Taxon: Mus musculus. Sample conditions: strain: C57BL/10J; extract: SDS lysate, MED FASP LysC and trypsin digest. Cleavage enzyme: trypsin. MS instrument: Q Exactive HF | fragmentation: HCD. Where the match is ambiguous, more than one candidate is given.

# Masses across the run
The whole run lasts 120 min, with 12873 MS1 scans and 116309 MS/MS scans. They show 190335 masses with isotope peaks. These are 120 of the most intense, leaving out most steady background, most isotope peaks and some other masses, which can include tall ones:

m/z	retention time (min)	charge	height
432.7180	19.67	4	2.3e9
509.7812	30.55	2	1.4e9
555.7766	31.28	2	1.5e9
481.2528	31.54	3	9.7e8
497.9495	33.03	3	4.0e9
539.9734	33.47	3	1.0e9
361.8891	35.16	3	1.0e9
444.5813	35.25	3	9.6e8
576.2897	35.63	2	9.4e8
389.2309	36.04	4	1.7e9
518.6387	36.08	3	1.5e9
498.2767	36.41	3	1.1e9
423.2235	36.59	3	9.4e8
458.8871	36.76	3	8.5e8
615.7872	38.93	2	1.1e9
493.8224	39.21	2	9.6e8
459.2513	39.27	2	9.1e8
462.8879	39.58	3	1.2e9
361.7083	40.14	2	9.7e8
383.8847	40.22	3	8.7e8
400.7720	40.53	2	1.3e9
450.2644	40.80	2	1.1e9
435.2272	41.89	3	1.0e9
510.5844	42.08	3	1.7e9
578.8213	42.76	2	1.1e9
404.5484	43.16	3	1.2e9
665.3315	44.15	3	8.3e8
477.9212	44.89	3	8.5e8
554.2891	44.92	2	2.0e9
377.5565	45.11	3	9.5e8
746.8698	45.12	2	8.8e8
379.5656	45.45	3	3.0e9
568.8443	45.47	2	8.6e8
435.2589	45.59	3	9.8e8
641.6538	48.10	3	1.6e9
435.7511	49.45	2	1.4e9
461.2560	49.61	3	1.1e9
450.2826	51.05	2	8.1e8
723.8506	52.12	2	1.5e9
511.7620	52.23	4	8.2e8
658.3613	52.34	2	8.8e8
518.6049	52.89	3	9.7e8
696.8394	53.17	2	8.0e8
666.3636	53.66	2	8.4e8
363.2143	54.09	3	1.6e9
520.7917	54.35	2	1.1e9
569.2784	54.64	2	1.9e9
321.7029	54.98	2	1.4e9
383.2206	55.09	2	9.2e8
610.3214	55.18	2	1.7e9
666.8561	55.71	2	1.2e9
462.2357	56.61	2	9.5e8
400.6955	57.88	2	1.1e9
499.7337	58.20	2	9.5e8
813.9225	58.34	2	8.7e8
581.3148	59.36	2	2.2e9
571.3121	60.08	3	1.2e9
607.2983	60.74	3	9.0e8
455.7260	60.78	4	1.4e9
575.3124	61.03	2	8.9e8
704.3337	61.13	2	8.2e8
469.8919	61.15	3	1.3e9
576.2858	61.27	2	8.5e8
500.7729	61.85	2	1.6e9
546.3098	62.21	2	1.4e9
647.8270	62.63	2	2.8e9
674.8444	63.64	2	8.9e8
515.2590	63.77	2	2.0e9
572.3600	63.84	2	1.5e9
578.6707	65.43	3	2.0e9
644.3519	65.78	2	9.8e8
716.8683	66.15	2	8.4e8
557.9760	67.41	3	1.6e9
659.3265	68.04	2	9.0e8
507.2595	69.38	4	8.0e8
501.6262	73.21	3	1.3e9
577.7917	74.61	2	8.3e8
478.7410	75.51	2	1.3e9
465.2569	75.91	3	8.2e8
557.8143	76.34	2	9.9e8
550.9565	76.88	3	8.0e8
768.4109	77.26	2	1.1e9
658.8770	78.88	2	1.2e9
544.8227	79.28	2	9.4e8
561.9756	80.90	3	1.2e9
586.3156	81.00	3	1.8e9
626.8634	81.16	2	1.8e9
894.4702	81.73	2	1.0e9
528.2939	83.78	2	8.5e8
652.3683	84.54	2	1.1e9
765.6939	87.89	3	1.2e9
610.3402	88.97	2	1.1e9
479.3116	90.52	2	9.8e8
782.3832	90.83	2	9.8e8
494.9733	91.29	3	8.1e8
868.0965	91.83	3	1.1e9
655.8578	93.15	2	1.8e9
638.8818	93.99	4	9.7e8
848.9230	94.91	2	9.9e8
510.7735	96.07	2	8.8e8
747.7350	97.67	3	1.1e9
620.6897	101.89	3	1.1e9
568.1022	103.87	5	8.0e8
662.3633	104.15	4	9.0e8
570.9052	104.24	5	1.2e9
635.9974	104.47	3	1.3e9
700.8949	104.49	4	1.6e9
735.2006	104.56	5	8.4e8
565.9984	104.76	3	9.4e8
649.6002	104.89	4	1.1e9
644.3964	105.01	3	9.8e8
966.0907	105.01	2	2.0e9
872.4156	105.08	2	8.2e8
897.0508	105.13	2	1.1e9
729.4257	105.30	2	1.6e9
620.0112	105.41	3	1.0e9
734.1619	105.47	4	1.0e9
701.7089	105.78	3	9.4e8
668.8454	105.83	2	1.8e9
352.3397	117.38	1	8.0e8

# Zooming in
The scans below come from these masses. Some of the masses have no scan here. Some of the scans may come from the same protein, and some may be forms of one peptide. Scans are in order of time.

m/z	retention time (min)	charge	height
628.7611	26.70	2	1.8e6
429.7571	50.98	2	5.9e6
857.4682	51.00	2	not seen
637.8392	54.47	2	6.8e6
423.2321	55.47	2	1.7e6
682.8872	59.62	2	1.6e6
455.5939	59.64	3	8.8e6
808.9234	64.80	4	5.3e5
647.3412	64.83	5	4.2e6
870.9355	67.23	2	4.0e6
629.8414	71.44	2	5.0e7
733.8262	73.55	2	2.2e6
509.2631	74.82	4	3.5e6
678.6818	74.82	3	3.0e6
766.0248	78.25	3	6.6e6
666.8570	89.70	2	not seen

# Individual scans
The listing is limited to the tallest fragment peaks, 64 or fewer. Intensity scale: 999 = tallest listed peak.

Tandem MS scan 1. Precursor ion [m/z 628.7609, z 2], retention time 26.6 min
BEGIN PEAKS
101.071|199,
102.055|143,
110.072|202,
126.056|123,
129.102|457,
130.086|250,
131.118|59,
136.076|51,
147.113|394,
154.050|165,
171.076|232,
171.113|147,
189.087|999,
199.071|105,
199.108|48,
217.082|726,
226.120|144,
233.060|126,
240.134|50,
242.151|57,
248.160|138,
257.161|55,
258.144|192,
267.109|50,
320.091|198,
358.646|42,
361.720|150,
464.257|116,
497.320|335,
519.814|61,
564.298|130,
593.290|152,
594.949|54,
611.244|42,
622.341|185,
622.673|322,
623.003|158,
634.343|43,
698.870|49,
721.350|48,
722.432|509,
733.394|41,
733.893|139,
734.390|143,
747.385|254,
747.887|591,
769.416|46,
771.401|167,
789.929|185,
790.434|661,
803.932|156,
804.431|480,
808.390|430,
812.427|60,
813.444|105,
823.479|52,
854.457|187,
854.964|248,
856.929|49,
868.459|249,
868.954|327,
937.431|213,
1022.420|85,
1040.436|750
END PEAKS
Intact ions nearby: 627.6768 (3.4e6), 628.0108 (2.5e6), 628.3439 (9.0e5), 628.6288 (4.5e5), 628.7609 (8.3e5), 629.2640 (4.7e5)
Best hit: SECESQECITK
Est. probability: 99%
Runners-up: none in contention
Source protein: LanC-like protein 2 (Lancl2, Q9JJK2)
Peak annotations:
m/z 101.071: imm Q
m/z 102.055: imm E
m/z 129.102: y1-H2O
m/z 130.086: y1-NH3
m/z 147.113: y1
m/z 189.087: a2
m/z 199.071: b2-H2O
m/z 217.082: b2
m/z 248.160: y2
m/z 320.091: b3
m/z 464.257: y4
m/z 593.290: y5
m/z 721.350: y6
m/z 808.390: y7
m/z 937.431: y8
m/z 1022.420: y9-H2O
m/z 1040.436: y9

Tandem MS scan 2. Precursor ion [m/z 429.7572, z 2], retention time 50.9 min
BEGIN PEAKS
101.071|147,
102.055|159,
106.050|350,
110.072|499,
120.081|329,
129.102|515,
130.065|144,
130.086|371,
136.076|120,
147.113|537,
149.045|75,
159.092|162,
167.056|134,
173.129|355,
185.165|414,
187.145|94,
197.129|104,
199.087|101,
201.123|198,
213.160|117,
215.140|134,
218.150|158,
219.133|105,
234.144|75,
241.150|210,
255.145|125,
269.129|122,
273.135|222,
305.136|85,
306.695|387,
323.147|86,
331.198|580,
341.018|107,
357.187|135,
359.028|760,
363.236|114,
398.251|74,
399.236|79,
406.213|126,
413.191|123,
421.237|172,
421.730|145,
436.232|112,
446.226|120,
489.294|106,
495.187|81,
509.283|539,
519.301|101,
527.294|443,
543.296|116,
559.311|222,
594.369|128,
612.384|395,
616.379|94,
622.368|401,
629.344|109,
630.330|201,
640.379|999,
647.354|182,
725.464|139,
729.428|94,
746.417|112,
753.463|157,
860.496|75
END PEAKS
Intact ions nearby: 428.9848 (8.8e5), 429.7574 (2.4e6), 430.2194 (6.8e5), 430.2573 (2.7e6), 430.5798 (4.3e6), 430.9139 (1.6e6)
Best hit: EIRQLLS
Est. probability: 98%
Runners-up: none in contention
Source protein: SEC24 homolog C, COPII coat complex component (Sec24c, G3X972)
Peak annotations:
m/z 101.071: imm Q
m/z 102.055: a1
m/z 106.050: y1
m/z 201.123: y2-H2O
m/z 215.140: a2
m/z 219.133: y2
m/z 255.145: b4-H2O²⁺
m/z 398.251: int. IRQ
m/z 399.236: b3
m/z 509.283: b4-H2O
m/z 527.294: b4
m/z 612.384: a5
m/z 616.379: y5
m/z 622.368: b5-H2O
m/z 640.379: b5
m/z 725.464: a6
m/z 753.463: b6

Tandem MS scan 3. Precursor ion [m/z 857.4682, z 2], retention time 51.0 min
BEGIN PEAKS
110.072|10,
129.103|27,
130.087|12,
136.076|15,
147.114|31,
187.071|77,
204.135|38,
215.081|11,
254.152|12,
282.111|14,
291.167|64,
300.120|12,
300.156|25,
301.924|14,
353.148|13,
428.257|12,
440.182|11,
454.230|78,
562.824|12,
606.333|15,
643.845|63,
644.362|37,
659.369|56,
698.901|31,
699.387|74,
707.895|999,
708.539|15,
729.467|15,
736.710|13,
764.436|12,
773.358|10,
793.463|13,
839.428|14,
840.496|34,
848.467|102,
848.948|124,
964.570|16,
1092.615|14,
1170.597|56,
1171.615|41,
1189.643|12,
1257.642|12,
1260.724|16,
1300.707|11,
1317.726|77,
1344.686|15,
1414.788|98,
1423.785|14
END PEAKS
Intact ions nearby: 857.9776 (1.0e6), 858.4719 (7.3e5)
Best hit: EGIPPQQQRLIYSGK
Est. probability: 99%
Runners-up: none in contention
Source protein: Ubiquitin-like protein NEDD8 (Nedd8, P29595)
Peak annotations:
m/z 129.103: y1-H2O
m/z 130.087: y1-NH3
m/z 136.076: imm Y
m/z 147.114: y1
m/z 187.071: b2
m/z 204.135: y2
m/z 291.167: y3
m/z 300.156: b3
m/z 454.230: y4
m/z 659.369: y11²⁺
m/z 698.901: y12-H2O²⁺
m/z 699.387: y12-NH3²⁺
m/z 707.895: y12²⁺
m/z 764.436: y13²⁺
m/z 848.467: prec-H2O²⁺
m/z 848.948: prec-NH3²⁺
m/z 964.570: y8
m/z 1092.615: y9
m/z 1260.724: b11
m/z 1300.707: y11-NH3
m/z 1317.726: y11
m/z 1414.788: y12
m/z 1423.785: b12

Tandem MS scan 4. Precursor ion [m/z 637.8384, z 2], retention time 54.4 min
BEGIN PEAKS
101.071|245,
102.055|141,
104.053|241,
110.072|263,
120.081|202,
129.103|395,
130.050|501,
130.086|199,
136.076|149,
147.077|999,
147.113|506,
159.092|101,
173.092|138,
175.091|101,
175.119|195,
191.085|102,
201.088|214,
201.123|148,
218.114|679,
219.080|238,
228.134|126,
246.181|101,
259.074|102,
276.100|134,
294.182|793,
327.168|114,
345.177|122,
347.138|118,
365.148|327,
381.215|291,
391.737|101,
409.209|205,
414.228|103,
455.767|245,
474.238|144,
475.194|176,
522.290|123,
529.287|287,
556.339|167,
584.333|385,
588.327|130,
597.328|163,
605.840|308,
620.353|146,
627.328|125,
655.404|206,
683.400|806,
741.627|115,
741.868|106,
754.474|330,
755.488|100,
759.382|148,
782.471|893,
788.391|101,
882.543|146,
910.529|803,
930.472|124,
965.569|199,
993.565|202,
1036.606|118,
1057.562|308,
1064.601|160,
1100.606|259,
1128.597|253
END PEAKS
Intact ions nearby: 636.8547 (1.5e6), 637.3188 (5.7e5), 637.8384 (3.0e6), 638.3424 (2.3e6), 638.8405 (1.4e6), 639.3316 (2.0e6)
Best hit: AWRAVVVQM[Oxidation]AQ
Est. probability: 99%
Runners-up: none in contention
Source protein: Membrane protein MLC1 (Mlc1, Q8VHK5)
Peak annotations:
m/z 101.071: imm Q
m/z 104.053: imm M
m/z 130.050: y1-NH3
m/z 147.077: y1
m/z 159.092: imm W
m/z 191.085: int. M[Oxidation]A-CO
m/z 201.088: y2-NH3
m/z 218.114: y2
m/z 219.080: int. M[Oxidation]A
m/z 228.134: int. VQ
m/z 276.100: int. QM[Oxidation]
m/z 347.138: y3-H2O
m/z 365.148: y3
m/z 391.737: b7²⁺
m/z 414.228: b3
m/z 455.767: b8²⁺
m/z 474.238: int. VVQM[Oxidation]
m/z 475.194: y4-H2O
m/z 529.287: b9²⁺
m/z 556.339: a5
m/z 584.333: b5
m/z 605.840: prec-CH4SO²⁺
m/z 655.404: a6
m/z 683.400: b6
m/z 754.474: a7
m/z 782.471: b7
m/z 910.529: b8
m/z 993.565: b9-CH4SO
m/z 1057.562: b9
m/z 1064.601: b10-CH4SO
m/z 1100.606: a10
m/z 1128.597: b10

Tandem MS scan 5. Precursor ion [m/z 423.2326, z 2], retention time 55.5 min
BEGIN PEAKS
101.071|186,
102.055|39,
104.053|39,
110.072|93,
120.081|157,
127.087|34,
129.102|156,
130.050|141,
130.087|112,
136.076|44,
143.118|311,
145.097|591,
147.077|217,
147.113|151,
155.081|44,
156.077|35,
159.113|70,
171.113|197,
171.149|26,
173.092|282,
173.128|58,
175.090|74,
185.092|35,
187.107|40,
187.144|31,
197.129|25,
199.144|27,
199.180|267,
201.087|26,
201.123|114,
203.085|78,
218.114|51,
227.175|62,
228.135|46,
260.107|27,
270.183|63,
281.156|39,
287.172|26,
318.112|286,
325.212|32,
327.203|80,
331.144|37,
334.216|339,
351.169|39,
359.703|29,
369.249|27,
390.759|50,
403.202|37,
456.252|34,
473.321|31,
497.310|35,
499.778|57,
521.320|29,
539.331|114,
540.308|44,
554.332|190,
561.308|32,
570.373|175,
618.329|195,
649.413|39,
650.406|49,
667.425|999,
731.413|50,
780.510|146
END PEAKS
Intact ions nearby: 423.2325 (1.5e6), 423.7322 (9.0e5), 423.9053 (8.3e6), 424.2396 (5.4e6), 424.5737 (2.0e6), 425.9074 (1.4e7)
Best hit: AVVVQMAQ
Est. probability: 98%
Runners-up: none in contention
Source protein: Membrane protein MLC1 (Mlc1, Q8VHK5)
Peak annotations:
m/z 101.071: imm Q
m/z 104.053: imm M
m/z 130.050: y1-NH3
m/z 143.118: a2
m/z 147.077: y1
m/z 171.113: b2
m/z 201.087: y2-NH3
m/z 218.114: y2
m/z 270.183: b3
m/z 331.144: y3-H2O
m/z 369.249: b4
m/z 497.310: b5
Apparently also in the isolation window: TAVCDIPPRGLK (3+, m/z 423.91): y1 147.113, b2 173.092, y4 473.321, y5 570.373, y6 667.425, y7 780.510

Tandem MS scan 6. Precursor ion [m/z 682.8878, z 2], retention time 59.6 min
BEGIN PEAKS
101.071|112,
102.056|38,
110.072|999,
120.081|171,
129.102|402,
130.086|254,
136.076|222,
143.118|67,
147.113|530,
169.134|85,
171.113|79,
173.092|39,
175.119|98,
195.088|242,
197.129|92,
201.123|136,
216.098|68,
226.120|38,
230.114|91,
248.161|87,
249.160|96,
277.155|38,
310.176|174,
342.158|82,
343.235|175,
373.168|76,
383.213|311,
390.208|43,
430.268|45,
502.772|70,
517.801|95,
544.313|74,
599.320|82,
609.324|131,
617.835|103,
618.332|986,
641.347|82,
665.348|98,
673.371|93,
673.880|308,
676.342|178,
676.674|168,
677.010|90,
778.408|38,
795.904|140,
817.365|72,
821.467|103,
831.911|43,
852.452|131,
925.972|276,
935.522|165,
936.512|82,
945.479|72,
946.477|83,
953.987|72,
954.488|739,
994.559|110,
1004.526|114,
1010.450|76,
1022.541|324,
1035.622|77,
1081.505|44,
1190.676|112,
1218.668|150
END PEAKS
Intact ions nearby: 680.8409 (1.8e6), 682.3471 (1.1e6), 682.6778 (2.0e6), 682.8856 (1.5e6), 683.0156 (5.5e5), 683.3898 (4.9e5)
Best hit: FAYRAVLNSPVK
Est. probability: 90%
Runners-up: none in contention
Source protein: SEC24 homolog C, COPII coat complex component (Sec24c, G3X972)
Peak annotations:
m/z 120.081: imm F
m/z 129.102: y1-H2O
m/z 130.086: y1-NH3
m/z 136.076: imm Y
m/z 147.113: y1
m/z 343.235: y3
m/z 430.268: y4
m/z 502.772: b9-H2O²⁺
m/z 544.313: y5
m/z 609.324: b5
m/z 673.880: prec-H2O²⁺
m/z 821.467: b7
m/z 935.522: b8
m/z 1004.526: b9-H2O
m/z 1022.541: b9
m/z 1190.676: a11
m/z 1218.668: b11

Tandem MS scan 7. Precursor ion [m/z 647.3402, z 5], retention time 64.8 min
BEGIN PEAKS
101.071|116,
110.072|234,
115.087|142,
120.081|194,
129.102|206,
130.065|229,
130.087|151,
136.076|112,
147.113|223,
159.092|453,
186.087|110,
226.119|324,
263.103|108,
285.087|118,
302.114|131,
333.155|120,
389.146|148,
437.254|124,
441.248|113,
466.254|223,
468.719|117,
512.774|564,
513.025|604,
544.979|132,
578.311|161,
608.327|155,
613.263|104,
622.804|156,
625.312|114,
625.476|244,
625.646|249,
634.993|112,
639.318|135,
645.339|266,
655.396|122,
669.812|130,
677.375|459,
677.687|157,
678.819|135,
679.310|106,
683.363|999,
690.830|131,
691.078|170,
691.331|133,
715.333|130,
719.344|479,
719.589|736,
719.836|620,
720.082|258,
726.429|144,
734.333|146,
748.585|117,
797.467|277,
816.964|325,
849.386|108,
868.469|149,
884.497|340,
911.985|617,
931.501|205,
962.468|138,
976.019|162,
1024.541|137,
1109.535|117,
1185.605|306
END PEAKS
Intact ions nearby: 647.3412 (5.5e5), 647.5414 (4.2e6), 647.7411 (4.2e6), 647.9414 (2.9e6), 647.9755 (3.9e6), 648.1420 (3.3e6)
Best hit: VSARLQAASWDPQSCPQERPAGEVVRGPLK
Est. probability: 90%
Runners-up: none in contention
Source protein: Membrane protein MLC1 (Mlc1, Q8VHK5)
Peak annotations:
m/z 101.071: imm Q
m/z 129.102: y1-H2O
m/z 130.087: y1-NH3
m/z 147.113: y1
m/z 159.092: imm W
m/z 226.119: int. PAG
m/z 389.146: int. SWD
m/z 544.979: y15³⁺
m/z 608.327: y17³⁺
m/z 655.396: b6
m/z 683.363: y19³⁺
m/z 726.429: b7
m/z 797.467: b8
m/z 816.964: y15²⁺
m/z 868.469: y16²⁺
m/z 884.497: b9
m/z 911.985: y17²⁺
m/z 976.019: y18²⁺
m/z 1024.541: y19²⁺
m/z 1185.605: b11

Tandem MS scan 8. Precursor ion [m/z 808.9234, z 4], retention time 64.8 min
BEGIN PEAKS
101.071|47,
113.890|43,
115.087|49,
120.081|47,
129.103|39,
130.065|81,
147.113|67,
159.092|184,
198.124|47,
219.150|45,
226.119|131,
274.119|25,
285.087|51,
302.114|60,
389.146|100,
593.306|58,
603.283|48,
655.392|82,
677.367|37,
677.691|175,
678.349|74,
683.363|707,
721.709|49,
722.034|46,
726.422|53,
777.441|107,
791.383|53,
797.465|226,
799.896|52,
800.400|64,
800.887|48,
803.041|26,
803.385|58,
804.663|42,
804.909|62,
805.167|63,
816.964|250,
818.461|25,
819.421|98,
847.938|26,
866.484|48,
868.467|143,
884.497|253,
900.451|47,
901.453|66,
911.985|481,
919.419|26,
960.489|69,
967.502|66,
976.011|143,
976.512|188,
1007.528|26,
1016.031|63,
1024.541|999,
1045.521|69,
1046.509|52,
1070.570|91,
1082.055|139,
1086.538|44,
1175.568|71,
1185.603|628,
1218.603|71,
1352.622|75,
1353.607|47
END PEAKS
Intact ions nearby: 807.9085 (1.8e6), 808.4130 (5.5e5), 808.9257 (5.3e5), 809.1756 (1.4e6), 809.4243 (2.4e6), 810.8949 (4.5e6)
Same neutral mass as scan 7, at another charge and at about the same time. The peaks in common include scan 7's b11, y1, y15²⁺, y16²⁺, y17²⁺, y18²⁺, y19²⁺ and y19³⁺.
Best hit: VSARLQAASWDPQSCPQERPAGEVVRGPLK
Est. probability: 90%
Runners-up: none in contention
Source protein: Membrane protein MLC1 (Mlc1, Q8VHK5)
Peak annotations:
m/z 101.071: imm Q
m/z 129.103: y1-H2O
m/z 147.113: y1
m/z 159.092: imm W
m/z 198.124: int. PQ-CO
m/z 226.119: int. PQ
m/z 274.119: int. SW
m/z 302.114: int. WD
m/z 389.146: int. SWD
m/z 593.306: b11²⁺
m/z 655.392: b6
m/z 683.363: y19³⁺
m/z 721.709: y20³⁺
m/z 726.422: b7
m/z 797.465: b8
m/z 800.887: b15²⁺
m/z 804.663: prec-NH3⁴⁺
m/z 804.909: prec-NH3⁴⁺+i
m/z 816.964: y15²⁺
m/z 866.484: b9-H2O
m/z 868.467: y16²⁺
m/z 884.497: b9
m/z 911.985: y17²⁺
m/z 967.502: y18-NH3²⁺
m/z 976.011: y18²⁺
m/z 976.512: y18²⁺+i
m/z 1016.031: y19-NH3²⁺
m/z 1024.541: y19²⁺
m/z 1070.570: b10
m/z 1082.055: y20²⁺
m/z 1185.603: b11
m/z 1218.603: y22²⁺

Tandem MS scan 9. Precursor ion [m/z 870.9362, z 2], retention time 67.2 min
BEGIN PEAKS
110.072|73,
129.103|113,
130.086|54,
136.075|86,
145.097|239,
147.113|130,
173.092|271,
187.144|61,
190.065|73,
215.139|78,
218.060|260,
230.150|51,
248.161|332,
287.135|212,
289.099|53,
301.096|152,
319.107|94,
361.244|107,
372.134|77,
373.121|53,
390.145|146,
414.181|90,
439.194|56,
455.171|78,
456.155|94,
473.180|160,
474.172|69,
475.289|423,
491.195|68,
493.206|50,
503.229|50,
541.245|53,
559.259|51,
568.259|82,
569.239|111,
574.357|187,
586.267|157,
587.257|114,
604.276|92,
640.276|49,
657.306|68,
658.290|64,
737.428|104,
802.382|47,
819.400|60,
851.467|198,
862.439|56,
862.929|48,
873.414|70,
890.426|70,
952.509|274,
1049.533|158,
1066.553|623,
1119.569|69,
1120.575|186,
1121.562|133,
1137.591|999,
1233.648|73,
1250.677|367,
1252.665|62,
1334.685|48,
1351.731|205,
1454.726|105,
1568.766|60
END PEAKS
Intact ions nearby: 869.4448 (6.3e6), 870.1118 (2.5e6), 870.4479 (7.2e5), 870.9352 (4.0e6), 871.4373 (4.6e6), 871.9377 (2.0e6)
Best hit: TANCTLANTNYVNITK
Est. probability: 99%
Runners-up: none in contention
Source protein: Potassium voltage-gated channel subfamily A member 2 (Kcna2, P63141)
Peak annotations:
m/z 129.103: y1-H2O
m/z 130.086: y1-NH3
m/z 136.075: imm Y
m/z 145.097: a2
m/z 147.113: y1
m/z 173.092: b2
m/z 187.144: int. TL-CO
m/z 190.065: int. NC-CO
m/z 215.139: int. TL
m/z 218.060: int. NC
m/z 230.150: y2-H2O
m/z 248.161: y2
m/z 287.135: b3
m/z 289.099: int. ANC
m/z 301.096: int. NCT-H2O
m/z 319.107: int. NCT
m/z 361.244: y3
m/z 372.134: b4-H2O
m/z 373.121: b4-NH3
m/z 390.145: b4
m/z 473.180: b5-H2O
m/z 475.289: y4
m/z 491.195: b5
m/z 493.206: int. NTNY
m/z 574.357: y5
m/z 586.267: b6-H2O
m/z 604.276: b6
m/z 657.306: b7-H2O
m/z 658.290: b7-NH3
m/z 851.467: y7
m/z 952.509: y8
m/z 1049.533: y9-NH3
m/z 1066.553: y9
m/z 1119.569: y10-H2O
m/z 1120.575: y10-NH3
m/z 1137.591: y10
m/z 1233.648: y11-NH3
m/z 1250.677: y11
m/z 1334.685: y12-NH3
m/z 1351.731: y12
m/z 1454.726: y13
m/z 1568.766: y14

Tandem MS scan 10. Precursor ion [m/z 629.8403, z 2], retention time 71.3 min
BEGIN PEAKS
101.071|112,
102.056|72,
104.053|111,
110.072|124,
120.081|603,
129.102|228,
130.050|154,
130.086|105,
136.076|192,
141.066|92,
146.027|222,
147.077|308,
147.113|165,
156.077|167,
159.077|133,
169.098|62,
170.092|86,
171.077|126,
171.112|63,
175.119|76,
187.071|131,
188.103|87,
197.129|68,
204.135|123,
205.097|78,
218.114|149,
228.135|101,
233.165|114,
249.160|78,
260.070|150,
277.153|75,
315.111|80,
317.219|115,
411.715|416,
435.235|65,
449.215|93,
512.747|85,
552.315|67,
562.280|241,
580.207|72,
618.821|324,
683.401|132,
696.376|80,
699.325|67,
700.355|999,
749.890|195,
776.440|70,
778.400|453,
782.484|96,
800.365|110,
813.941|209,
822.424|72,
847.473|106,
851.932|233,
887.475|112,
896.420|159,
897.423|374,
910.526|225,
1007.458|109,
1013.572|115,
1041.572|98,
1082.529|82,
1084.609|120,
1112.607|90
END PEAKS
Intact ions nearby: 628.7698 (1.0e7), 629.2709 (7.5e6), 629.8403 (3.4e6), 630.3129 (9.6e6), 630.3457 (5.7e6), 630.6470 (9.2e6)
Relative to scan 4, this peptide measures about 16.00 Da lighter. Shared peaks include scan 4's b6, b8, y1 and y2. Moved by the same mass: that scan's b9 to 1041.572, b10 to 1112.607.
Best hit: AWRAVVVQMAQ
Est. probability: 90%
Runners-up: none in contention
Source protein: Membrane protein MLC1 (Mlc1, Q8VHK5)
Peak annotations:
m/z 101.071: imm Q
m/z 104.053: imm M
m/z 130.050: y1-NH3
m/z 147.077: y1
m/z 218.114: y2
m/z 683.401: b6
m/z 910.526: b8
m/z 1013.572: a9
m/z 1041.572: b9
m/z 1084.609: a10
m/z 1112.607: b10

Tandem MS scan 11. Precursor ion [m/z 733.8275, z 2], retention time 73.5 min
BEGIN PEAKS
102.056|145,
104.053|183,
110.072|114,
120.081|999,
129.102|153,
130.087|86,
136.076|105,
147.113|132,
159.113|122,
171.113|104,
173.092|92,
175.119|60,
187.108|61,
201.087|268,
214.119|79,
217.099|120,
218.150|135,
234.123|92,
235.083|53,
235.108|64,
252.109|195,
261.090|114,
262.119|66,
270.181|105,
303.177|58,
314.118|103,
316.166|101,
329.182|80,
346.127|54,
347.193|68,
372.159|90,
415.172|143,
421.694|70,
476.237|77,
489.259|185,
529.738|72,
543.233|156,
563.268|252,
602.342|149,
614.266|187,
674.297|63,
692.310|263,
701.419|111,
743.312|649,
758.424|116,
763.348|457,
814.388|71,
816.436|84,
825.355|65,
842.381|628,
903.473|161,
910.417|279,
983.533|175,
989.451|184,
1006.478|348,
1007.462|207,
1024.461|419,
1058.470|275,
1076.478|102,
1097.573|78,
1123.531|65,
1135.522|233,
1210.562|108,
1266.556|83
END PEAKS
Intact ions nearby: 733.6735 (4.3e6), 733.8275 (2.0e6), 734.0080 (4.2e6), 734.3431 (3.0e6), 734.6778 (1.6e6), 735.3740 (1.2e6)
Best hit: EAMECSDVIWQR
Est. probability: 99%
Runners-up: none in contention
Source protein: LanC-like protein 2 (Lancl2, Q9JJK2)
Peak annotations:
m/z 102.056: a1
m/z 104.053: imm M
m/z 173.092: a2
m/z 175.119: y1
m/z 201.087: b2
m/z 303.177: y2
m/z 314.118: b3-H2O
m/z 489.259: y3
m/z 602.342: y4
m/z 816.436: y6
m/z 903.473: y7
m/z 989.451: y8-NH3
m/z 1006.478: y8
m/z 1135.522: y9
m/z 1266.556: y10
Apparently also in the isolation window: NHYQAEVFSVNFAESEEAK (3+, m/z 733.67): y1 147.113, y2 218.150, b2 252.109, y3 347.193, b3 415.172, y4 476.237, b4 543.233, y5 563.268, b5 614.266, y6 692.310, b6 743.312, y7 763.348, b7 842.381, y8 910.417, y9 1024.461, b9 1076.478, y10 1123.531, y11 1210.562

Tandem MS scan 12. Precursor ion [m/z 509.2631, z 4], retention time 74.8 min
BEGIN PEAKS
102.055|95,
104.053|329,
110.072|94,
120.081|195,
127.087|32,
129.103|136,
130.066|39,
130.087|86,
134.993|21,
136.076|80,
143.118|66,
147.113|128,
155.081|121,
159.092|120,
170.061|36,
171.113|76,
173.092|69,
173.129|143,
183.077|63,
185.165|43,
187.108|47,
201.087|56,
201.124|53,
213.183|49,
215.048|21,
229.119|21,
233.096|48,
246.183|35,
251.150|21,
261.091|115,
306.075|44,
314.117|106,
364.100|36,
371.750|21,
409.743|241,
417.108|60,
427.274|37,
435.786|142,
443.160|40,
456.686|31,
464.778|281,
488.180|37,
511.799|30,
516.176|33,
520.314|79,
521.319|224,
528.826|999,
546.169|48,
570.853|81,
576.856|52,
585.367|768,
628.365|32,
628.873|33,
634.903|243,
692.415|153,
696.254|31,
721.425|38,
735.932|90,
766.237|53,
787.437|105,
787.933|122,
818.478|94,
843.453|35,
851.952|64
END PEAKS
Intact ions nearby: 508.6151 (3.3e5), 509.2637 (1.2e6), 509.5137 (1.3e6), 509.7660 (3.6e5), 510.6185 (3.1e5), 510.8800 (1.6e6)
Best hit: EAMECSDVIWQRGLLRK
Est. probability: 99%
Runners-up: none in contention
Source protein: LanC-like protein 2 (Lancl2, Q9JJK2)
Peak annotations:
m/z 102.055: a1
m/z 104.053: imm M
m/z 129.103: y1-H2O
m/z 130.087: y1-NH3
m/z 143.118: int. GL-CO
m/z 147.113: y1
m/z 159.092: imm W
m/z 171.113: int. GL
m/z 173.092: a2
m/z 183.077: b2-H2O
m/z 201.087: b2
m/z 233.096: int. ME-CO
m/z 261.091: int. ME
m/z 306.075: int. CSD
m/z 314.117: b3-H2O
m/z 364.100: int. MEC
m/z 427.274: y7-NH3²⁺
m/z 435.786: y7²⁺
m/z 443.160: b4-H2O
m/z 520.314: y8-NH3²⁺
m/z 528.826: y8²⁺
m/z 546.169: b5-H2O
m/z 576.856: y9-NH3²⁺
m/z 585.367: y9²⁺
m/z 634.903: y10²⁺
m/z 692.415: y11²⁺
m/z 735.932: y12²⁺
m/z 766.237: b7
m/z 787.437: y13²⁺
m/z 787.933: y13²⁺+i
m/z 851.952: y14²⁺

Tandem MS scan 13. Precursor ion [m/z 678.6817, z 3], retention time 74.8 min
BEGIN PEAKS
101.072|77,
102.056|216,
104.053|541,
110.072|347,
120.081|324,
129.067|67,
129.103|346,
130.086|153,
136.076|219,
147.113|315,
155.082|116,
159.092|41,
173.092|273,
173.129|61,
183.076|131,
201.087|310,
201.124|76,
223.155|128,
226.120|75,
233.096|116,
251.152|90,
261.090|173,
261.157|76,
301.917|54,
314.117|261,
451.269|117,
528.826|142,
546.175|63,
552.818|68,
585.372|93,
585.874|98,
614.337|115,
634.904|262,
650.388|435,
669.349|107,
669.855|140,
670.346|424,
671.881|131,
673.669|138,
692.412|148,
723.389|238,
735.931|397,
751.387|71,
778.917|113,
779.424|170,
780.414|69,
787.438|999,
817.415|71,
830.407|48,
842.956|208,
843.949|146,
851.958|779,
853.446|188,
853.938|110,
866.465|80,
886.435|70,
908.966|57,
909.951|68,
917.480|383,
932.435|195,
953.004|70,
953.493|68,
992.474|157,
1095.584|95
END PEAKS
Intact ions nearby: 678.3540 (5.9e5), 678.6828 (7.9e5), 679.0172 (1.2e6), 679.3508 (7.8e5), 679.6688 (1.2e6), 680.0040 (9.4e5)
Same neutral mass as scan 12, in a different charge state and at about the same time. Shared peaks include scan 12's y1, y8²⁺, y9²⁺, y10²⁺, y11²⁺, y12²⁺, y13²⁺ and y14²⁺.
Best hit: EAMECSDVIWQRGLLRK
Est. probability: 99%
Runners-up: none in contention
Source protein: LanC-like protein 2 (Lancl2, Q9JJK2)
Peak annotations:
m/z 101.072: imm Q
m/z 102.056: a1
m/z 104.053: imm M
m/z 129.103: y1-H2O
m/z 130.086: y1-NH3
m/z 147.113: y1
m/z 159.092: imm W
m/z 173.092: a2
m/z 183.076: b2-H2O
m/z 201.087: b2
m/z 233.096: int. ME-CO
m/z 261.090: int. ME
m/z 314.117: b3-H2O
m/z 528.826: y8²⁺
m/z 546.175: b5-H2O
m/z 585.372: y9²⁺
m/z 585.874: y9²⁺+i
m/z 634.904: y10²⁺
m/z 692.412: y11²⁺
m/z 735.931: y12²⁺
m/z 778.917: y13-NH3²⁺
m/z 779.424: y13-NH3²⁺+i
m/z 787.438: y13²⁺
m/z 842.956: y14-H2O²⁺
m/z 851.958: y14²⁺
m/z 908.966: y15-NH3²⁺
m/z 917.480: y15²⁺
m/z 953.004: y16²⁺

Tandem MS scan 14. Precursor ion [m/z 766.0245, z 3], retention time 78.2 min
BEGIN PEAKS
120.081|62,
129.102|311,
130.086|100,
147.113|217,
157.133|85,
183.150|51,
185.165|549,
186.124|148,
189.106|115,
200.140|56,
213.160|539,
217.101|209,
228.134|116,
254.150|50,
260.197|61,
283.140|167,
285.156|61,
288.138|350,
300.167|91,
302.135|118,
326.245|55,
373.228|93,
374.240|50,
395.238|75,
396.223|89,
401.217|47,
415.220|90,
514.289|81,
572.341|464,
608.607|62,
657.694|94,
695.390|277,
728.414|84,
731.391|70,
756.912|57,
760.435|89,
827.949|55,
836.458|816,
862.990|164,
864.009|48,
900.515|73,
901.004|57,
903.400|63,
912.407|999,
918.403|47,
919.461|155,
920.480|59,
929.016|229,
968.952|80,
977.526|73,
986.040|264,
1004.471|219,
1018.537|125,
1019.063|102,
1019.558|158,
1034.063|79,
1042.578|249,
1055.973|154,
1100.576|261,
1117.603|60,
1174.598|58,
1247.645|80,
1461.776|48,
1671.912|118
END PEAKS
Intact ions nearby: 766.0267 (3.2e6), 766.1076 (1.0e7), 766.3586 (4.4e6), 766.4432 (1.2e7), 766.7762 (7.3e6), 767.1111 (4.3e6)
Best hit: unknown
Part of the spectrum fits: LVINGKPITIFQERDPTNIK (3+, m/z 766.11): y1 147.113, b2 213.160, y2 260.197, b3 326.245, y3 374.240, y5 572.341, y9 1100.576, y10 1247.645, y12 1461.776, y14 1671.912

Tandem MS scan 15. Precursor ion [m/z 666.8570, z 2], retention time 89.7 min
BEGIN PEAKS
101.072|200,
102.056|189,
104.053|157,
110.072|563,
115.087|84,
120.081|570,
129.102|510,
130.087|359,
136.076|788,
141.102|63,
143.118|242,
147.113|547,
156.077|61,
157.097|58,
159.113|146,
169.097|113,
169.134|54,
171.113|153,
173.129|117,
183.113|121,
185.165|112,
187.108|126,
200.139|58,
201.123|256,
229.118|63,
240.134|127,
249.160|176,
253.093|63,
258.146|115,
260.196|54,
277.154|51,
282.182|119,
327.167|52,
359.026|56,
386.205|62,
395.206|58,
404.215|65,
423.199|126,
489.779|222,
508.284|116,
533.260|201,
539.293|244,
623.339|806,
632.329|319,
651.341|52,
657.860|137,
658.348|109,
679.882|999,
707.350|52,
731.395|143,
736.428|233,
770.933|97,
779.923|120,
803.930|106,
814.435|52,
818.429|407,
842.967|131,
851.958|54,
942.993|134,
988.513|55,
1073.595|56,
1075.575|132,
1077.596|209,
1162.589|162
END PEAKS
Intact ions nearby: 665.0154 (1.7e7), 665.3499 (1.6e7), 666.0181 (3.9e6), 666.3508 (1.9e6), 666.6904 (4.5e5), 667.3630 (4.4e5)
Best hit: no peptide assigned

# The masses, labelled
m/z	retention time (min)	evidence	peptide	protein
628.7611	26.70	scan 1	SECESQECITK	Lancl2
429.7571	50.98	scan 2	EIRQLLS	Sec24c
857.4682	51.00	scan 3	EGIPPQQQRLIYSGK	Nedd8
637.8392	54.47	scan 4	AWRAVVVQM[Oxidation]AQ	Mlc1
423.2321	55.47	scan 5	AVVVQMAQ	Mlc1
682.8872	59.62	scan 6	FAYRAVLNSPVK	Sec24c
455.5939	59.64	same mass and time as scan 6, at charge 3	FAYRAVLNSPVK	Sec24c
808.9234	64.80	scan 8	VSARLQAASWDPQSCPQERPAGEVVRGPLK	Mlc1
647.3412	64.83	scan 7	VSARLQAASWDPQSCPQERPAGEVVRGPLK	Mlc1
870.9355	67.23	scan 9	TANCTLANTNYVNITK	Kcna2
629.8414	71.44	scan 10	AWRAVVVQMAQ	Mlc1
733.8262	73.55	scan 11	EAMECSDVIWQR	Lancl2
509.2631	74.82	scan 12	EAMECSDVIWQRGLLRK	Lancl2
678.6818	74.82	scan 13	EAMECSDVIWQRGLLRK	Lancl2
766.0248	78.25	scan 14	unknown	-
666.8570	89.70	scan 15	unknown	-

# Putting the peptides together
- Scans 1, 11, 12 and 13: 3 peptides of LanC-like protein 2 (Lancl2, Q9JJK2). These scans cover residues 167-177 and 346-362 of its 450 residues.
- Scans 2 and 6: 2 peptides of SEC24 homolog C, COPII coat complex component (Sec24c, G3X972). These scans cover residues 856-867 and 1090-1096 of its 1096 residues.
- Scans 4, 5, 7, 8 and 10: 3 peptides of Membrane protein MLC1 (Mlc1, Q8VHK5). These scans cover residues 336-365 and 372-382 of its 382 residues.